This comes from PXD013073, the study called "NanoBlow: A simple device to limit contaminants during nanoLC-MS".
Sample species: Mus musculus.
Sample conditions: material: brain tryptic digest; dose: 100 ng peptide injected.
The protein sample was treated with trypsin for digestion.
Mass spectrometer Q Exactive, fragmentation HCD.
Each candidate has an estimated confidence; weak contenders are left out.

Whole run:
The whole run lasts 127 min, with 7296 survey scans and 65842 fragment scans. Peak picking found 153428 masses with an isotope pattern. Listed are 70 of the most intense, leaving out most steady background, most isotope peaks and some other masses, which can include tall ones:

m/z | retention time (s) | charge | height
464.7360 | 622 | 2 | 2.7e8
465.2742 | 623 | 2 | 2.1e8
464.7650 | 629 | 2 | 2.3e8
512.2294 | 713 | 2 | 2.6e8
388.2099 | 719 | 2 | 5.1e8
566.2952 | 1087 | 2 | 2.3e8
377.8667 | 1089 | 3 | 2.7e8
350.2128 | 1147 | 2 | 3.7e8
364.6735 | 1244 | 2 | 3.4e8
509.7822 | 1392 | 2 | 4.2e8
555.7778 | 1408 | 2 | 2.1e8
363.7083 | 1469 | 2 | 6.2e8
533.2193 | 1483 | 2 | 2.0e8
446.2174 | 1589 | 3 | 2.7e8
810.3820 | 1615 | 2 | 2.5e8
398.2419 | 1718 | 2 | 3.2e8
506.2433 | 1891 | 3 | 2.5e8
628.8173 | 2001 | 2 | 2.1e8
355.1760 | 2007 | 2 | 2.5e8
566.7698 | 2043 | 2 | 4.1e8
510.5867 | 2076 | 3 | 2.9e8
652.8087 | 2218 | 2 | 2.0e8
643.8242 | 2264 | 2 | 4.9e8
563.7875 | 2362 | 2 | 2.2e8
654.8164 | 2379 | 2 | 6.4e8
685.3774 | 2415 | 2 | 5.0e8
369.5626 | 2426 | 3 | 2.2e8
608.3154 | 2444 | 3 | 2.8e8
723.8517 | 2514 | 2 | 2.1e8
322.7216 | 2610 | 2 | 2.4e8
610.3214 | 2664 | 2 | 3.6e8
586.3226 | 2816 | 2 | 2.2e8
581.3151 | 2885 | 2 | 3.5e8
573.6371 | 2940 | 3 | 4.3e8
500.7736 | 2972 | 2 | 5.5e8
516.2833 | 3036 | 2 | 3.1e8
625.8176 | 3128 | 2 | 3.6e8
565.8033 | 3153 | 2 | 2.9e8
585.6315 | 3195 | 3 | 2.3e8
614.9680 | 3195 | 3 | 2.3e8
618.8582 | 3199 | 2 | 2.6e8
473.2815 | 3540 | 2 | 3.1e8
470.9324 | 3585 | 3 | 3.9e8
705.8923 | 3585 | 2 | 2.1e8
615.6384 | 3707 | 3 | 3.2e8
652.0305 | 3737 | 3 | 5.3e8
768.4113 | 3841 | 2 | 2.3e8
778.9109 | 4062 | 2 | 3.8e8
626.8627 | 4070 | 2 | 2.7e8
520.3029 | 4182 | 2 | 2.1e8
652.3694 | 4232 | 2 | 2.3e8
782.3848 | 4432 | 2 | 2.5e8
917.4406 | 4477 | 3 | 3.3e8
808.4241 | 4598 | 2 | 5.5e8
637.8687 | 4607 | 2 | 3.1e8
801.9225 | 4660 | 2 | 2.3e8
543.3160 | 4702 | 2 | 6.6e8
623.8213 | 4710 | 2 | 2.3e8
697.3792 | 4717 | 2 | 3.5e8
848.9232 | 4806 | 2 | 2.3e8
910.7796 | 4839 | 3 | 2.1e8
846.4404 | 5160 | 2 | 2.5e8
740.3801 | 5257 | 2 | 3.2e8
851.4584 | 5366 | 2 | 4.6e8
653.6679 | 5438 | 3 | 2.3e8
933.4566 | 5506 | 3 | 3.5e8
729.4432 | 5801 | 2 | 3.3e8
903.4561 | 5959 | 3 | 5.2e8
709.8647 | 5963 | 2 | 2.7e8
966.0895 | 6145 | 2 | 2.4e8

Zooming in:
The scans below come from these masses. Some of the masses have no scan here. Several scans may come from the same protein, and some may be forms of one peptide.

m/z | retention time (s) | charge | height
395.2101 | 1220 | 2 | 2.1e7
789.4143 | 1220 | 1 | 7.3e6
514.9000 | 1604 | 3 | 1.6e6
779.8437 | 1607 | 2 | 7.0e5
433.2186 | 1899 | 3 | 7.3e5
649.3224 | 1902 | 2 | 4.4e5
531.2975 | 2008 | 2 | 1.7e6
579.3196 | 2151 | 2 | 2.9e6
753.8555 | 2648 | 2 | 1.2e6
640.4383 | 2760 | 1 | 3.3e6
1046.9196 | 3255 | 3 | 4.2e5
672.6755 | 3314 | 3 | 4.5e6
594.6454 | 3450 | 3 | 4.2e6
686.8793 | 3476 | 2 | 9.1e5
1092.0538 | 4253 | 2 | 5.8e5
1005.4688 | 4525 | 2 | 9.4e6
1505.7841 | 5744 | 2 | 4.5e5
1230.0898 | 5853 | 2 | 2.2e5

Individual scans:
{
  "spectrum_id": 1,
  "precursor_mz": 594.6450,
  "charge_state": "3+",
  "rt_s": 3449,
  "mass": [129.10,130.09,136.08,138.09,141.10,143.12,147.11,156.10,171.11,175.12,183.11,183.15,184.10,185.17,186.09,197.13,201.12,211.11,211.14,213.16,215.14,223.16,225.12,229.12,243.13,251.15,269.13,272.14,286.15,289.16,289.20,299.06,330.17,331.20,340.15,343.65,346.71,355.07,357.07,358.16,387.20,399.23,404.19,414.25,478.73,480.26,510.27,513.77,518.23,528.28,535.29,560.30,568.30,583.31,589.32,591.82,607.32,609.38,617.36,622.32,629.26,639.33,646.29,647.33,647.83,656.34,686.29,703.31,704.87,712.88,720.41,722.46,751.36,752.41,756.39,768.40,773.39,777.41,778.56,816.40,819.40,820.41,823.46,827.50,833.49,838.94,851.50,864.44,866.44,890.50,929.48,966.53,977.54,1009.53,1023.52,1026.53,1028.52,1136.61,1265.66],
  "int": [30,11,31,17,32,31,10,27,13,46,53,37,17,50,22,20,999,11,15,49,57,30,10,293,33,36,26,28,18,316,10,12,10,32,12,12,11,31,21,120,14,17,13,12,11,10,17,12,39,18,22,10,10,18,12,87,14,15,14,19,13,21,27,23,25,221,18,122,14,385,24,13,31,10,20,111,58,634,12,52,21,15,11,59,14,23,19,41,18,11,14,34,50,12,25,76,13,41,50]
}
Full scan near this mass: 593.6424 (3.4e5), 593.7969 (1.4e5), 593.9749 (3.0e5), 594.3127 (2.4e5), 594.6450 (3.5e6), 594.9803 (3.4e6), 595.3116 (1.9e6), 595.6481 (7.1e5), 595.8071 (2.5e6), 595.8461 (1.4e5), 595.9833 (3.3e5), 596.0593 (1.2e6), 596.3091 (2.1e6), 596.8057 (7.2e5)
Ions assigned:
| m/z | ion |
|---|---|
| 175.12 | y1 |
| 289.16 | y2 |
| 404.19 | y3 |
| 518.23 | y4 |
| 646.29 | y5 |
| 703.31 | y6 |
| 816.40 | y7 |
| 929.48 | y8 |
| 1026.53 | y9 |
| 513.77 | y9 2+ |
| 591.82 | y10 2+ |
| 656.34 | y11 2+ |
| 712.88 | y12 2+ |
| 777.41 | y13 2+ |
| 229.12 | b2 |
| 358.16 | b3 |
| 756.39 | b6 |
| 966.53 | b8 |
| 272.14 | y2-NH3 |
| 629.26 | y5-NH3 |
| 686.29 | y6-NH3 |
| 343.65 | y6-NH3 2+ |
| 583.31 | y10-NH3 2+ |
| 647.83 | y11-NH3 2+ |
| 768.40 | y13-H2O 2+ |
| 211.11 | b2-H2O |
| 340.15 | b3-H2O |
| 201.12 | a2 |
| 330.17 | a3 |
| 143.12 | internal LG-CO |
| 171.11 | internal LG |
| 183.15 | internal PI-CO |
| 186.09 | internal GQ |
| 211.14 | internal PI |
| 215.14 | internal LE-CO |
| 225.12 | internal LE-H2O |
| 243.13 | internal LE |
| 286.15 | internal ER |
| 399.23 | internal IER |
| 528.28 | internal EIER |
Putative peptide: DLEIERPILGQNDNR
Estimated confidence: very strong
Probable second peptide in the scan: HLEINPDHPIVETLR (3+), giving b2 251.15, b5 607.32, y5 617.36, b7 819.40, y7 827.50, b11 1265.66

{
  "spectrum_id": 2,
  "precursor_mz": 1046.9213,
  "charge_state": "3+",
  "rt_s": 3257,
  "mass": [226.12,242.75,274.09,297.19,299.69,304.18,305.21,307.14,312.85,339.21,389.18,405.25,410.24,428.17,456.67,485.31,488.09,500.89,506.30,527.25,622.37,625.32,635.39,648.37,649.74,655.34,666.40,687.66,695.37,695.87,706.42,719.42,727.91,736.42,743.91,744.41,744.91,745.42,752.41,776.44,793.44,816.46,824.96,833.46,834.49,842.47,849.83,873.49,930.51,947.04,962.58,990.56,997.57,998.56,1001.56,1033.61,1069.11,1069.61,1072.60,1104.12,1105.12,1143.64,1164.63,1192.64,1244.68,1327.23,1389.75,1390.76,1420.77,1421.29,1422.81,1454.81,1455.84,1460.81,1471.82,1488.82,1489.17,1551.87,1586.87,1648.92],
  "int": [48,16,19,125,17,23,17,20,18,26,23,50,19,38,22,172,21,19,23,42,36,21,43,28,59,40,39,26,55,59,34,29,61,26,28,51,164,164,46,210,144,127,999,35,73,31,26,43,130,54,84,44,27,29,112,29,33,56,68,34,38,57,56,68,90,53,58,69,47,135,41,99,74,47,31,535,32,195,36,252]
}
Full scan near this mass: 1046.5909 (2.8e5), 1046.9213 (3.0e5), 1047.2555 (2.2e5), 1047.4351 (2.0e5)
Ions assigned:
| m/z | ion |
|---|---|
| 485.31 | y4 |
| 622.37 | y5 |
| 719.42 | y6 |
| 816.46 | y7 |
| 873.49 | y8 |
| 930.51 | y9 |
| 1001.56 | y10 |
| 1072.60 | y11 |
| 1143.64 | y12 |
| 1244.68 | y13 |
| 1454.81 | y15 |
| 727.91 | y15 2+ |
| 1551.87 | y16 |
| 776.44 | y16 2+ |
| 1648.92 | y17 |
| 824.96 | y17 2+ |
| 1420.77 | y28 2+ |
| 297.19 | b3 |
| 635.39 | b6 |
| 706.42 | b7 |
| 834.49 | b8 |
| 962.58 | b9 |
| 1389.75 | b13 |
| 695.37 | b13 2+ |
| 1488.82 | b14 |
| 744.91 | b14 2+ |
| 793.44 | b15 2+ |
| 947.04 | b18 2+ |
| 997.57 | b19 2+ |
| 1104.12 | b22 2+ |
| 1471.82 | b14-NH3 |
| 833.46 | b16-NH3 2+ |
| 226.12 | internal PQ |
| 339.21 | internal PQL |
| 405.25 | internal PPPI |
| 410.24 | internal PQLA |
| 506.30 | internal PPPIT |
| 666.40 | internal PQLAQK |
| 695.87 | b13 2+ isotope |
| 745.42 | b14 2+ isotope |
Putative peptide: PAKPQLAQKPSQDVPPPITAAAGGPPHPQLK with an M+2 precursor
Estimated confidence: strong

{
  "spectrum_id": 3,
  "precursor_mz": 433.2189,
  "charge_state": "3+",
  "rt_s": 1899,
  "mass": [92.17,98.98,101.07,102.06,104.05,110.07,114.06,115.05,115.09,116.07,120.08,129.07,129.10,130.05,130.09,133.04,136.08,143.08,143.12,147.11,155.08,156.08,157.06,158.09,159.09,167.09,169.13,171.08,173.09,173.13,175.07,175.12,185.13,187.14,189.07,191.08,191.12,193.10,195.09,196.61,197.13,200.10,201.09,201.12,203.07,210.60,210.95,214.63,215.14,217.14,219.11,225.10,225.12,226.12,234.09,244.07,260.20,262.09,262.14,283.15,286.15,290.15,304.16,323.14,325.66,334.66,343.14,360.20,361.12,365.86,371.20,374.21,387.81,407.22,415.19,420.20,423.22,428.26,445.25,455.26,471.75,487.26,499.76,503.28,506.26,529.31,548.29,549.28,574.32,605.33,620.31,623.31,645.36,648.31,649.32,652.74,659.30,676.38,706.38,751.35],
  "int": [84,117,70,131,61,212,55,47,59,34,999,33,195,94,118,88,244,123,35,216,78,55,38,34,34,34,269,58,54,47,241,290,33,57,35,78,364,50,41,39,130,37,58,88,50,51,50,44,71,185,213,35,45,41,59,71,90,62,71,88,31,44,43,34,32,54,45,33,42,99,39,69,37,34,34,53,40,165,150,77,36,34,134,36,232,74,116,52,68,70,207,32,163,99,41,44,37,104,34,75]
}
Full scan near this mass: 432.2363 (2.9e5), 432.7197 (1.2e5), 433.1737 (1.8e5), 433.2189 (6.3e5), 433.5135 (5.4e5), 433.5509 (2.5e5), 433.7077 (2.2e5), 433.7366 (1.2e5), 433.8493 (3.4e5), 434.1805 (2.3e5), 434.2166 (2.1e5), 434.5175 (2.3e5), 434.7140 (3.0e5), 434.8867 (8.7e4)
Ions assigned:
| m/z | ion |
|---|---|
| 175.12 | y1 |
| 428.26 | y4 |
| 214.63 | y4 2+ |
| 529.31 | y5 |
| 676.38 | y6 |
| 407.22 | y7 2+ |
| 499.76 | y10 2+ |
| 548.29 | y11 2+ |
| 365.86 | y11 3+ |
| 203.07 | b2 |
| 158.09 | y1-NH3 |
| 175.07 | a2 |
| 649.32 | parent 2+ |
| 226.12 | internal PGA |
| 323.14 | internal GAGH |
| 420.20 | internal PGAGH |
| 110.07 | H immonium |
| 120.08 | F immonium |
Putative peptide: DSPGAGHFTPGVR
Estimated confidence: very strong
Probable second peptide in the scan: AFAAGADIK (2+), giving y1 147.11, b2 219.11, y2 260.20, b3 290.15, y5 503.28, y6 574.32, y7 645.36

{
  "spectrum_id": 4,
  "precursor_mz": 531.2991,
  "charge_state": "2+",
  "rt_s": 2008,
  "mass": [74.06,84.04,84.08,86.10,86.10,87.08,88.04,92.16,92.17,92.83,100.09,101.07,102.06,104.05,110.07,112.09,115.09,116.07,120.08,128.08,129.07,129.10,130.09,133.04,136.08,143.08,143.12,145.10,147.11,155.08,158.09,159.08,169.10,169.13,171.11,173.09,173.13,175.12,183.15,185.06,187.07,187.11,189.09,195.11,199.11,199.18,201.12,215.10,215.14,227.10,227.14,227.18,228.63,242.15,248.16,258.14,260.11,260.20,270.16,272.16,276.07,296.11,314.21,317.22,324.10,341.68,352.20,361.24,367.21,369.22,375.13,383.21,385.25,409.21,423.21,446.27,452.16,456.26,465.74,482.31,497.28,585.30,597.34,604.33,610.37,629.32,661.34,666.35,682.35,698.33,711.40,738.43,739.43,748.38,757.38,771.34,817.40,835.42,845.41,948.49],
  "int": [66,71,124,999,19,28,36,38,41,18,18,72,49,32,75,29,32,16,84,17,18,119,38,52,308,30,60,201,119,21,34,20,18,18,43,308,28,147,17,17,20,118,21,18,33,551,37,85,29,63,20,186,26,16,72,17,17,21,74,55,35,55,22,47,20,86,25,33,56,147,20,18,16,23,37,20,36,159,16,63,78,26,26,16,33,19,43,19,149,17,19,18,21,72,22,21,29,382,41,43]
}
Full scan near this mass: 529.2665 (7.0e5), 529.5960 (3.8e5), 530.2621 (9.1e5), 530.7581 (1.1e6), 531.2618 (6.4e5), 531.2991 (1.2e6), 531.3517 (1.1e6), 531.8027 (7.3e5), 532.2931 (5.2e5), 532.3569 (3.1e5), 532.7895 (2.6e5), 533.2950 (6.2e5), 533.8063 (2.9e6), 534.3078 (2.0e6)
Ions assigned:
| m/z | ion |
|---|---|
| 147.11 | y1 |
| 260.20 | y2 |
| 317.22 | y3 |
| 446.27 | y4 |
| 604.33 | y6 |
| 661.34 | y7 |
| 748.38 | y8 |
| 835.42 | y9 |
| 948.49 | y10 |
| 227.18 | b2 |
| 314.21 | b3 |
| 129.10 | y1-H2O |
| 130.09 | y1-NH3 |
| 817.40 | y9-H2O |
| 409.21 | y9-H2O 2+ |
| 465.74 | y10-H2O 2+ |
| 199.18 | a2 |
| 84.04 | E-H2O immonium |
| 84.08 | K-NH3 immonium |
| 86.10 | L/I immonium |
| 102.06 | E immonium |
Putative peptide: LLSSGSAEGLK
Estimated confidence: very strong

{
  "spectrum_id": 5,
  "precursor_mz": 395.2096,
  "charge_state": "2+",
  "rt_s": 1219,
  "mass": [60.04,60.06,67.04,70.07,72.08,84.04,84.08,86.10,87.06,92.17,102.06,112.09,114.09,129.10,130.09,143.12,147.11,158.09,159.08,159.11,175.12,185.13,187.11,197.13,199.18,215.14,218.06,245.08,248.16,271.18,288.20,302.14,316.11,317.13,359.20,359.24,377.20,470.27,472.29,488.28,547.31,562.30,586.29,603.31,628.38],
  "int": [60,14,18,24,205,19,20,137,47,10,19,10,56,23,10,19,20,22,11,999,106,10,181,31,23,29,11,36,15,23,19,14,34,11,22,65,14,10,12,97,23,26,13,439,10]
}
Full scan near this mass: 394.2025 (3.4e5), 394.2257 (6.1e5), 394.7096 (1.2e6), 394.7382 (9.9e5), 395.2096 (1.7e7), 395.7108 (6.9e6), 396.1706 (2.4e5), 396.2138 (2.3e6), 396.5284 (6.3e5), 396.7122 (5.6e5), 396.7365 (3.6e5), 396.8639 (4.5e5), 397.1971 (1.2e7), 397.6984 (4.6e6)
Ions assigned:
| m/z | ion |
|---|---|
| 175.12 | y1 |
| 288.20 | y2 |
| 359.24 | y3 |
| 488.28 | y4 |
| 603.31 | y5 |
| 187.11 | b2 |
| 302.14 | b3 |
| 158.09 | y1-NH3 |
| 271.18 | y2-NH3 |
| 470.27 | y4-H2O |
| 60.04 | a1 |
| 159.11 | a2 |
| 185.13 | internal AL |
| 245.08 | internal DE |
| 316.11 | internal DEA |
| 72.08 | V immonium |
| 84.04 | E-H2O immonium |
| 86.10 | L/I immonium |
| 102.06 | E immonium |
| 112.09 | R-NH3 immonium |
Putative peptide: SVDEALR
Estimated confidence: very strong

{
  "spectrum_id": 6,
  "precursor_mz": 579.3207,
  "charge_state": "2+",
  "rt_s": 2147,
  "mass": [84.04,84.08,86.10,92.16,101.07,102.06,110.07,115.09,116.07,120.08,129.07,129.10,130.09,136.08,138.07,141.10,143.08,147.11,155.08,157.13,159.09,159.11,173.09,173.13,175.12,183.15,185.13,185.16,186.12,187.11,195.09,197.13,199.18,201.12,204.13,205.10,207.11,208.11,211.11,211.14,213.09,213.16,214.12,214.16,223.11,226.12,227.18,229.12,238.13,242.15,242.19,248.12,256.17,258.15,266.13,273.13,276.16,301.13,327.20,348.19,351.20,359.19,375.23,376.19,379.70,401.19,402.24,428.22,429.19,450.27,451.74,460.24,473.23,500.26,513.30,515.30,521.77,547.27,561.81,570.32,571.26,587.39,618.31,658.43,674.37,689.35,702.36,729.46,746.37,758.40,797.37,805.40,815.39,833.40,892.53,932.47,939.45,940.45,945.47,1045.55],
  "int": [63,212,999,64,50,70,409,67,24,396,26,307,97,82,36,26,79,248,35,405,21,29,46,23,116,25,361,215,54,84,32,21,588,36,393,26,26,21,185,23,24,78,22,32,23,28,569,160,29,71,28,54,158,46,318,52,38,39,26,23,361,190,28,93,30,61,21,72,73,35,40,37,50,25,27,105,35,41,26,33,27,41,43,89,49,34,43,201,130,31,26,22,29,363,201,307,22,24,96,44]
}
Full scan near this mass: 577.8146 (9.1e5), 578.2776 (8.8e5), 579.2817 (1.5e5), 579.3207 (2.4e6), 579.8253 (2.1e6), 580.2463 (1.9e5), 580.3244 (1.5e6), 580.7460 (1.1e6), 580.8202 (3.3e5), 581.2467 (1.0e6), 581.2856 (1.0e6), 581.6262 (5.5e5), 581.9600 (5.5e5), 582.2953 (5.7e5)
Ions assigned:
| m/z | ion |
|---|---|
| 175.12 | y1 |
| 587.39 | y5 |
| 658.43 | y6 |
| 729.46 | y7 |
| 892.53 | y8 |
| 515.30 | y9 2+ |
| 129.07 | b2 |
| 266.13 | b3 |
| 429.19 | b4 |
| 571.26 | b6 |
| 248.12 | b3-H2O |
| 101.07 | a2 |
| 238.13 | a3 |
| 401.19 | a4 |
| 570.32 | parent-H2O 2+ |
| 258.15 | internal ASV |
| 86.10 | L/I immonium |
| 110.07 | H immonium |
| 136.08 | Y immonium |
Putative peptide: AGHYAASVIIR
Estimated confidence: strong

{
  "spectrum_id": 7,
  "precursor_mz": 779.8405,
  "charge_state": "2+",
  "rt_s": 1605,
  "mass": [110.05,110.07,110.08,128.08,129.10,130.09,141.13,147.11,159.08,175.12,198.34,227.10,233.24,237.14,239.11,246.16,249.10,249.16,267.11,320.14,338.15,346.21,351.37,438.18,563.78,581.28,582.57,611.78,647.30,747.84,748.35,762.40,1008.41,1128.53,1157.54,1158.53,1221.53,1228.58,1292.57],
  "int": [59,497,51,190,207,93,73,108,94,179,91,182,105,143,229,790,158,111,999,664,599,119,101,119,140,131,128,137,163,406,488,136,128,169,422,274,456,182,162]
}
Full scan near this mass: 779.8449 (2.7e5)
Ions assigned:
| m/z | ion |
|---|---|
| 175.12 | y1 |
| 246.16 | y2 |
| 1221.53 | y11 |
| 1292.57 | y12 |
| 267.11 | b2 |
| 338.15 | b3 |
| 1157.54 | y11-CH4SO |
| 1228.58 | y12-CH4SO |
| 249.10 | b2-H2O |
| 320.14 | b3-H2O |
| 239.11 | a2 |
| 747.84 | parent-CH4SO 2+ |
| 159.08 | internal AS |
| 110.07 | H immonium |
| 748.35 | parent-CH4SO 2+ isotope |
Putative peptide: HEAPMQM(ox)ASAQDAR
Estimated confidence: moderate
Not ruled out: HEAPM(ox)QMASAQDAR (very weak)

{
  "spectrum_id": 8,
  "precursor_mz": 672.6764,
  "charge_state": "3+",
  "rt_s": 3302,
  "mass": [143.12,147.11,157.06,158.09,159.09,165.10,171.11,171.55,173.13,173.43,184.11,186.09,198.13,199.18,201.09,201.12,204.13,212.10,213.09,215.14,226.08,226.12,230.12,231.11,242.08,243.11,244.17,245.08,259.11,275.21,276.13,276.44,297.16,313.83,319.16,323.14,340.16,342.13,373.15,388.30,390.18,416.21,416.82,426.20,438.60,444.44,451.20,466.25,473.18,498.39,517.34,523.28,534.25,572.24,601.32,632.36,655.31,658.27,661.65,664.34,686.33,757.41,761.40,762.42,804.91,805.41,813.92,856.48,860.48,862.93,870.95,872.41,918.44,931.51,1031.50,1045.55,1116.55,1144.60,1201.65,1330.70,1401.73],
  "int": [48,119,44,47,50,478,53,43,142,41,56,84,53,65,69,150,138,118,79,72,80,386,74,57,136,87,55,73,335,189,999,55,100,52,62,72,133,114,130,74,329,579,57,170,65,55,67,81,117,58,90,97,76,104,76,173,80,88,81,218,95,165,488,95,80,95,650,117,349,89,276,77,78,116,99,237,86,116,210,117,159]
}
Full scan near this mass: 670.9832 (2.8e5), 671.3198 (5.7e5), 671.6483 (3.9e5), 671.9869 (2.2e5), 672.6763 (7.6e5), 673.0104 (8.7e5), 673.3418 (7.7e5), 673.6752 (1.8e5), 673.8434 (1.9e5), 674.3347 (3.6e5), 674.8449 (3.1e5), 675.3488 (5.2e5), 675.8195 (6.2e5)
Ions assigned:
| m/z | ion |
|---|---|
| 147.11 | y1 |
| 275.21 | y2 |
| 388.30 | y3 |
| 517.34 | y4 |
| 632.36 | y5 |
| 761.40 | y6 |
| 860.48 | y7 |
| 931.51 | y8 |
| 466.25 | y8 2+ |
| 1045.55 | y9 |
| 523.28 | y9 2+ |
| 1144.60 | y10 |
| 1201.65 | y11 |
| 601.32 | y11 2+ |
| 1330.70 | y12 |
| 1401.73 | y13 |
| 813.92 | y15 2+ |
| 870.95 | y16 2+ |
| 276.13 | b2 |
| 390.18 | b3 |
| 686.33 | b6 |
| 872.41 | b8 |
| 804.91 | y15-H2O 2+ |
| 805.41 | y15-NH3 2+ |
| 259.11 | b2-NH3 |
| 373.15 | b3-NH3 |
| 143.12 | internal AV-CO |
| 158.09 | internal NA-CO |
| 171.11 | internal AV |
| 184.11 | internal NP-CO |
| 186.09 | internal NA |
| 198.13 | internal PQ-CO |
| 201.09 | internal AE |
| 212.10 | internal NP |
| 226.12 | internal PQ |
| 243.11 | internal QN |
| 245.08 | internal ED |
| 297.16 | internal PQA |
| 340.16 | internal QNP |
| 426.20 | internal PQAE |
Putative peptide: FQNPQAEGVNAVEDEIKK
Estimated confidence: very strong

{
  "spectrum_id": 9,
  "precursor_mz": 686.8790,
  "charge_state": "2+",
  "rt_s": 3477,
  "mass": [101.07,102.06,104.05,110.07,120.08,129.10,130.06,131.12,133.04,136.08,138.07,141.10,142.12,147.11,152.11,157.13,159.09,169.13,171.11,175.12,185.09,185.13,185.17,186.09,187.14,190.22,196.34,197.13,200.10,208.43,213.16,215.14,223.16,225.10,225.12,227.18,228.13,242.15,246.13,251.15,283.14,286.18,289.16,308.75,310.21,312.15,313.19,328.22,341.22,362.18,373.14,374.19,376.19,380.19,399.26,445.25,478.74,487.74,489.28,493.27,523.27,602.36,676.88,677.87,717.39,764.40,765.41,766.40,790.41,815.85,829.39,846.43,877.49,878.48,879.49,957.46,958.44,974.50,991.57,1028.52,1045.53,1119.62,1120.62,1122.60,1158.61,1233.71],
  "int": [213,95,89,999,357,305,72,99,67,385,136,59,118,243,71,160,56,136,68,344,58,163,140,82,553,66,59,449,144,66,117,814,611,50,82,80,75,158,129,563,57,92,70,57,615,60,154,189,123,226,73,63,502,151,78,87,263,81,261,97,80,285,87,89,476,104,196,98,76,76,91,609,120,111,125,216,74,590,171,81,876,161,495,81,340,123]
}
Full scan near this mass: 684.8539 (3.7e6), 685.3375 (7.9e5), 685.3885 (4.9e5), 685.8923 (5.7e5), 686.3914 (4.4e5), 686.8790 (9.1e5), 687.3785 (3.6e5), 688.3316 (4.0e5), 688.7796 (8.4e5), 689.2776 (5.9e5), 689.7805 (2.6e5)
Ions assigned:
| m/z | ion |
|---|---|
| 175.12 | y1 |
| 289.16 | y2 |
| 376.19 | y3 |
| 489.28 | y4 |
| 602.36 | y5 |
| 717.39 | y6 |
| 846.43 | y7 |
| 974.50 | y8 |
| 1045.53 | y9 |
| 523.27 | y9 2+ |
| 1158.61 | y10 |
| 215.14 | b2 |
| 328.22 | b3 |
| 399.26 | b4 |
| 957.46 | y8-NH3 |
| 478.74 | y8-H2O 2+ |
| 197.13 | b2-H2O |
| 310.21 | b3-H2O |
| 187.14 | a2 |
| 677.87 | parent-H2O 2+ |
| 157.13 | internal LA-CO |
| 185.13 | internal LA |
| 200.10 | internal AQ |
| 227.18 | internal LI |
| 286.18 | internal TLA |
| 313.19 | internal LAQ |
| 373.14 | internal QED |
| 101.07 | Q immonium |
| 102.06 | E immonium |
Putative peptide: LTLAQEDLISNR
Estimated confidence: very strong

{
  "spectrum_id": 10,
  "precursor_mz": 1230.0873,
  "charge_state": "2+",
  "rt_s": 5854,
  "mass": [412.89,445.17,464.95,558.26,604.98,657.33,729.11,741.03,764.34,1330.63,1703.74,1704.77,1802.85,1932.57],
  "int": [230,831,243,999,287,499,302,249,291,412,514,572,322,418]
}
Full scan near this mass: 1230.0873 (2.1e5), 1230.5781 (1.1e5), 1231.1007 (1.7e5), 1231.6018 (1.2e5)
Ions assigned:
| m/z | ion |
|---|---|
| 764.34 | y6 |
| 1330.63 | y12 |
| 1703.74 | y16 |
| 1802.85 | y17 |
| 445.17 | b4 |
| 558.26 | b5 |
| 657.33 | b6 |
Putative peptide: C(pyrocam)STLLVVGDNSPAVEAVVEC(cam)NSR
Estimated confidence: very weak

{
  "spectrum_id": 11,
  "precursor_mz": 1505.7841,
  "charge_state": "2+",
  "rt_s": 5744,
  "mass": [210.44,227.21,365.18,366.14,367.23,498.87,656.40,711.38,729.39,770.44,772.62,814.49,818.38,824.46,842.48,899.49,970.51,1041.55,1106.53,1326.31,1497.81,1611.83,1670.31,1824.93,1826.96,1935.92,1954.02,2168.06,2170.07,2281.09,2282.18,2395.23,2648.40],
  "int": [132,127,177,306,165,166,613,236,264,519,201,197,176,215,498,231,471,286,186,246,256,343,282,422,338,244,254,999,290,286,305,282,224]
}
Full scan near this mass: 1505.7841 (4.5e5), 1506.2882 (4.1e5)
Ions assigned:
| m/z | ion |
|---|---|
| 656.40 | y6 |
| 770.44 | y7 |
| 970.51 | y9 |
| 1041.55 | y10 |
| 1497.81 | y14 |
| 1611.83 | y15 |
| 1824.93 | y18 |
| 2168.06 | y22 |
| 729.39 | b7 |
| 842.48 | b8 |
| 899.49 | b9 |
| 711.38 | b7-H2O |
| 824.46 | b8-H2O |
| 367.23 | internal GPVL |
Putative peptide: SFQGPVLIGSAQGGVNIEDVAAENPEAIVK with an M+1 precursor
Estimated confidence: strong

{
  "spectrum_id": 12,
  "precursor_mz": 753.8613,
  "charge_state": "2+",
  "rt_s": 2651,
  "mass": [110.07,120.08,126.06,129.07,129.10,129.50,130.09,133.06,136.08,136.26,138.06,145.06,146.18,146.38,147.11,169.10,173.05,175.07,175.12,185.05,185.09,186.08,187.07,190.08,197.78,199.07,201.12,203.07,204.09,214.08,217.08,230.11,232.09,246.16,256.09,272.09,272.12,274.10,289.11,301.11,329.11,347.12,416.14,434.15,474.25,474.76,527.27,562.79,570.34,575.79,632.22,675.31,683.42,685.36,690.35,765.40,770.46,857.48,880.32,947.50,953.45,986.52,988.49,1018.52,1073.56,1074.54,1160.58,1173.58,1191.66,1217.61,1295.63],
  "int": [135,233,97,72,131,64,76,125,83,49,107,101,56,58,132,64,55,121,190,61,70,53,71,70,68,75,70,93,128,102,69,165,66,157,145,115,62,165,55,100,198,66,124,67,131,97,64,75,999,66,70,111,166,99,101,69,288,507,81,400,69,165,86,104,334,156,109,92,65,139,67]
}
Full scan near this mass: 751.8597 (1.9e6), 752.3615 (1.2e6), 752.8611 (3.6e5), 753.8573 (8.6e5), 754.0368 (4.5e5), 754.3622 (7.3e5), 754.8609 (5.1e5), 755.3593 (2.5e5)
Ions assigned:
| m/z | ion |
|---|---|
| 175.12 | y1 |
| 246.16 | y2 |
| 570.34 | y5 |
| 683.42 | y6 |
| 770.46 | y7 |
| 857.48 | y8 |
| 986.52 | y9 |
| 1073.56 | y10 |
| 1160.58 | y11 |
| 1217.61 | y12 |
| 203.07 | b2 |
| 347.12 | b4 |
| 434.15 | b5 |
| 185.05 | b2-H2O |
| 272.09 | b3-H2O |
| 329.11 | b4-H2O |
| 416.14 | b5-H2O |
| 632.22 | b7-H2O |
| 175.07 | a2 |
| 145.06 | internal SG |
| 199.07 | internal SE-H2O |
| 201.12 | internal SL |
| 214.08 | internal SSG-H2O |
| 217.08 | internal SE |
| 232.09 | internal SSG |
Putative peptide: N(deam)SSGSSESSLPNLAR
Estimated confidence: very strong

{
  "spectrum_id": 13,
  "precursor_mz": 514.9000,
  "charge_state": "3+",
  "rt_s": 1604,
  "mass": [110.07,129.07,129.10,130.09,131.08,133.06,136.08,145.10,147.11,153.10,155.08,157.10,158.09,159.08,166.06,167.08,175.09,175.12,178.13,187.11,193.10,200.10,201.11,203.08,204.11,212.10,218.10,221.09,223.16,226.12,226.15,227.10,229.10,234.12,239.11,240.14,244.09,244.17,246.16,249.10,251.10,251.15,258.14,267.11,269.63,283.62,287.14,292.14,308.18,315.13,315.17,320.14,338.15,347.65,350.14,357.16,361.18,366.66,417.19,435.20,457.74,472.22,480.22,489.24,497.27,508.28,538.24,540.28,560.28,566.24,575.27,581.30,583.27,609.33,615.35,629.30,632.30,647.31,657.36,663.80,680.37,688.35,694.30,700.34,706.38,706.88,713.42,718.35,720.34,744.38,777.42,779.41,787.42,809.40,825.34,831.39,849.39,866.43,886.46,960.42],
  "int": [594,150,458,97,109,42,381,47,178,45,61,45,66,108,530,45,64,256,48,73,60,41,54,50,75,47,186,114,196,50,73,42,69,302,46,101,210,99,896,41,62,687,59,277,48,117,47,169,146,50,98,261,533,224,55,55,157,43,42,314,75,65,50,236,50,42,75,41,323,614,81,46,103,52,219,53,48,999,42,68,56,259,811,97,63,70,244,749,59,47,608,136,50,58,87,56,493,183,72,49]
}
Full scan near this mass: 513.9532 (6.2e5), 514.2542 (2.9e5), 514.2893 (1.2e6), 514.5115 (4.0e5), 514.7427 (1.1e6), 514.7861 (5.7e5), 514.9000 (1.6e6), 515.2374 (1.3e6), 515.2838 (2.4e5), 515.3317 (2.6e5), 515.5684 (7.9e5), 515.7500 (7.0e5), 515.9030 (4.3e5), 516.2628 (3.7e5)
Ions assigned:
| m/z | ion |
|---|---|
| 175.12 | y1 |
| 246.16 | y2 |
| 361.18 | y3 |
| 489.24 | y4 |
| 560.28 | y5 |
| 647.31 | y6 |
| 718.35 | y7 |
| 849.39 | y8 |
| 267.11 | b2 |
| 338.15 | b3 |
| 435.20 | b4 |
| 218.10 | b4 2+ |
| 566.24 | b5 |
| 283.62 | b5 2+ |
| 694.30 | b6 |
| 347.65 | b6 2+ |
| 825.34 | b7 |
| 158.09 | y1-NH3 |
| 472.22 | y4-NH3 |
| 629.30 | y6-H2O |
| 700.34 | y7-H2O |
| 960.42 | y9-NH3 |
| 480.22 | y9-H2O 2+ |
| 249.10 | b2-H2O |
| 320.14 | b3-H2O |
| 417.19 | b4-H2O |
| 239.11 | a2 |
| 538.24 | a5 |
| 131.08 | internal AS-CO |
| 159.08 | internal AS |
| 175.09 | internal MA-CO |
| 200.10 | internal AQ |
| 201.11 | internal PM-CO |
| 203.08 | internal MA |
| 229.10 | internal PM |
| 244.09 | internal QD |
| 287.14 | internal SAQ |
| 315.13 | internal AQD |
| 357.16 | internal PMQ |
| 110.07 | H immonium |
Putative peptide: HEAPMQMASAQDAR
Estimated confidence: very strong

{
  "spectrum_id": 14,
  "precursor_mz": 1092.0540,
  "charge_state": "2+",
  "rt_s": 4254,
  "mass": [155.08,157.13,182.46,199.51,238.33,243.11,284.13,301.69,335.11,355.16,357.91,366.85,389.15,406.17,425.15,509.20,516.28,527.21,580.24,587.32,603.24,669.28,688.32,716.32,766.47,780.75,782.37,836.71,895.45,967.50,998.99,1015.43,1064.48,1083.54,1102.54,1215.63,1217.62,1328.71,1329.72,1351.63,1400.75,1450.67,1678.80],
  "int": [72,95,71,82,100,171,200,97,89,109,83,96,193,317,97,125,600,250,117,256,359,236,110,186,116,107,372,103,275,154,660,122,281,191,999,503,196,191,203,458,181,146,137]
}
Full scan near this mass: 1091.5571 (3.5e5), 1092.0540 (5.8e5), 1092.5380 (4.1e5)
Ions assigned:
| m/z | ion |
|---|---|
| 516.28 | y5 |
| 587.32 | y6 |
| 1064.48 | y11 |
| 1351.63 | y14 |
| 1450.67 | y15 |
| 1678.80 | y17 |
| 1083.54 | parent-NH3 2+ |
Putative peptide: KNYVDLVSSLSSSSEAPSQGK
Estimated confidence: strong

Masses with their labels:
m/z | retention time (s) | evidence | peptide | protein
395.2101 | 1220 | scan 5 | SVDEALR | Prdx2 (or a close relative)
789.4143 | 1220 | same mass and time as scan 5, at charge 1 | SVDEALR | Prdx2 (or a close relative)
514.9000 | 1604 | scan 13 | HEAPMQMASAQDAR | Rab3c
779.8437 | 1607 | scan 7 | HEAPMQM(ox)ASAQDAR (site uncertain) | Rab3c
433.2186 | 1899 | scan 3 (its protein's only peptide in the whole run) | DSPGAGHFTPGVR | Gsk3b (rests on one peptide)
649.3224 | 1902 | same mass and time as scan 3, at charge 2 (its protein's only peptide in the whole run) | DSPGAGHFTPGVR | Gsk3b (rests on one peptide)
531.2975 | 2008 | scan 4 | LLSSGSAEGLK | Iglon5
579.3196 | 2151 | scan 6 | AGHYAASVIIR | Adk
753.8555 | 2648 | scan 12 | N(deam)SSGSSESSLPNLAR | Aak1
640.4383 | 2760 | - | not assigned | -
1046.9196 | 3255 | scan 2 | PAKPQLAQKPSQDVPPPITAAAGGPPHPQLK with an M+2 precursor | -
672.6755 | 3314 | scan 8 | FQNPQAEGVNAVEDEIKK | Aak1
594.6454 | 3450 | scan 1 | DLEIERPILGQNDNR | Ndrg3
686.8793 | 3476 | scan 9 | LTLAQEDLISNR | Eea1
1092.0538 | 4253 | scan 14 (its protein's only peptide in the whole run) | KNYVDLVSSLSSSSEAPSQGK | Eci3 (rests on one peptide)
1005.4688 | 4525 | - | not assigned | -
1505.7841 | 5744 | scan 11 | SFQGPVLIGSAQGGVNIEDVAAENPEAIVK with an M+1 precursor | Sucla2
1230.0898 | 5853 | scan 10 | C(pyrocam)STLLVVGDNSPAVEAVVEC(cam)NSR (only a guess) | Ndrg3, if the peptide is right

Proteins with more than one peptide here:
- Scans 8 and 12: 2 peptides of AP2-associated protein kinase 1 (Aak1, Q3UHJ0). These scans cover residues 202-219 and 934-948 of its 959 residues.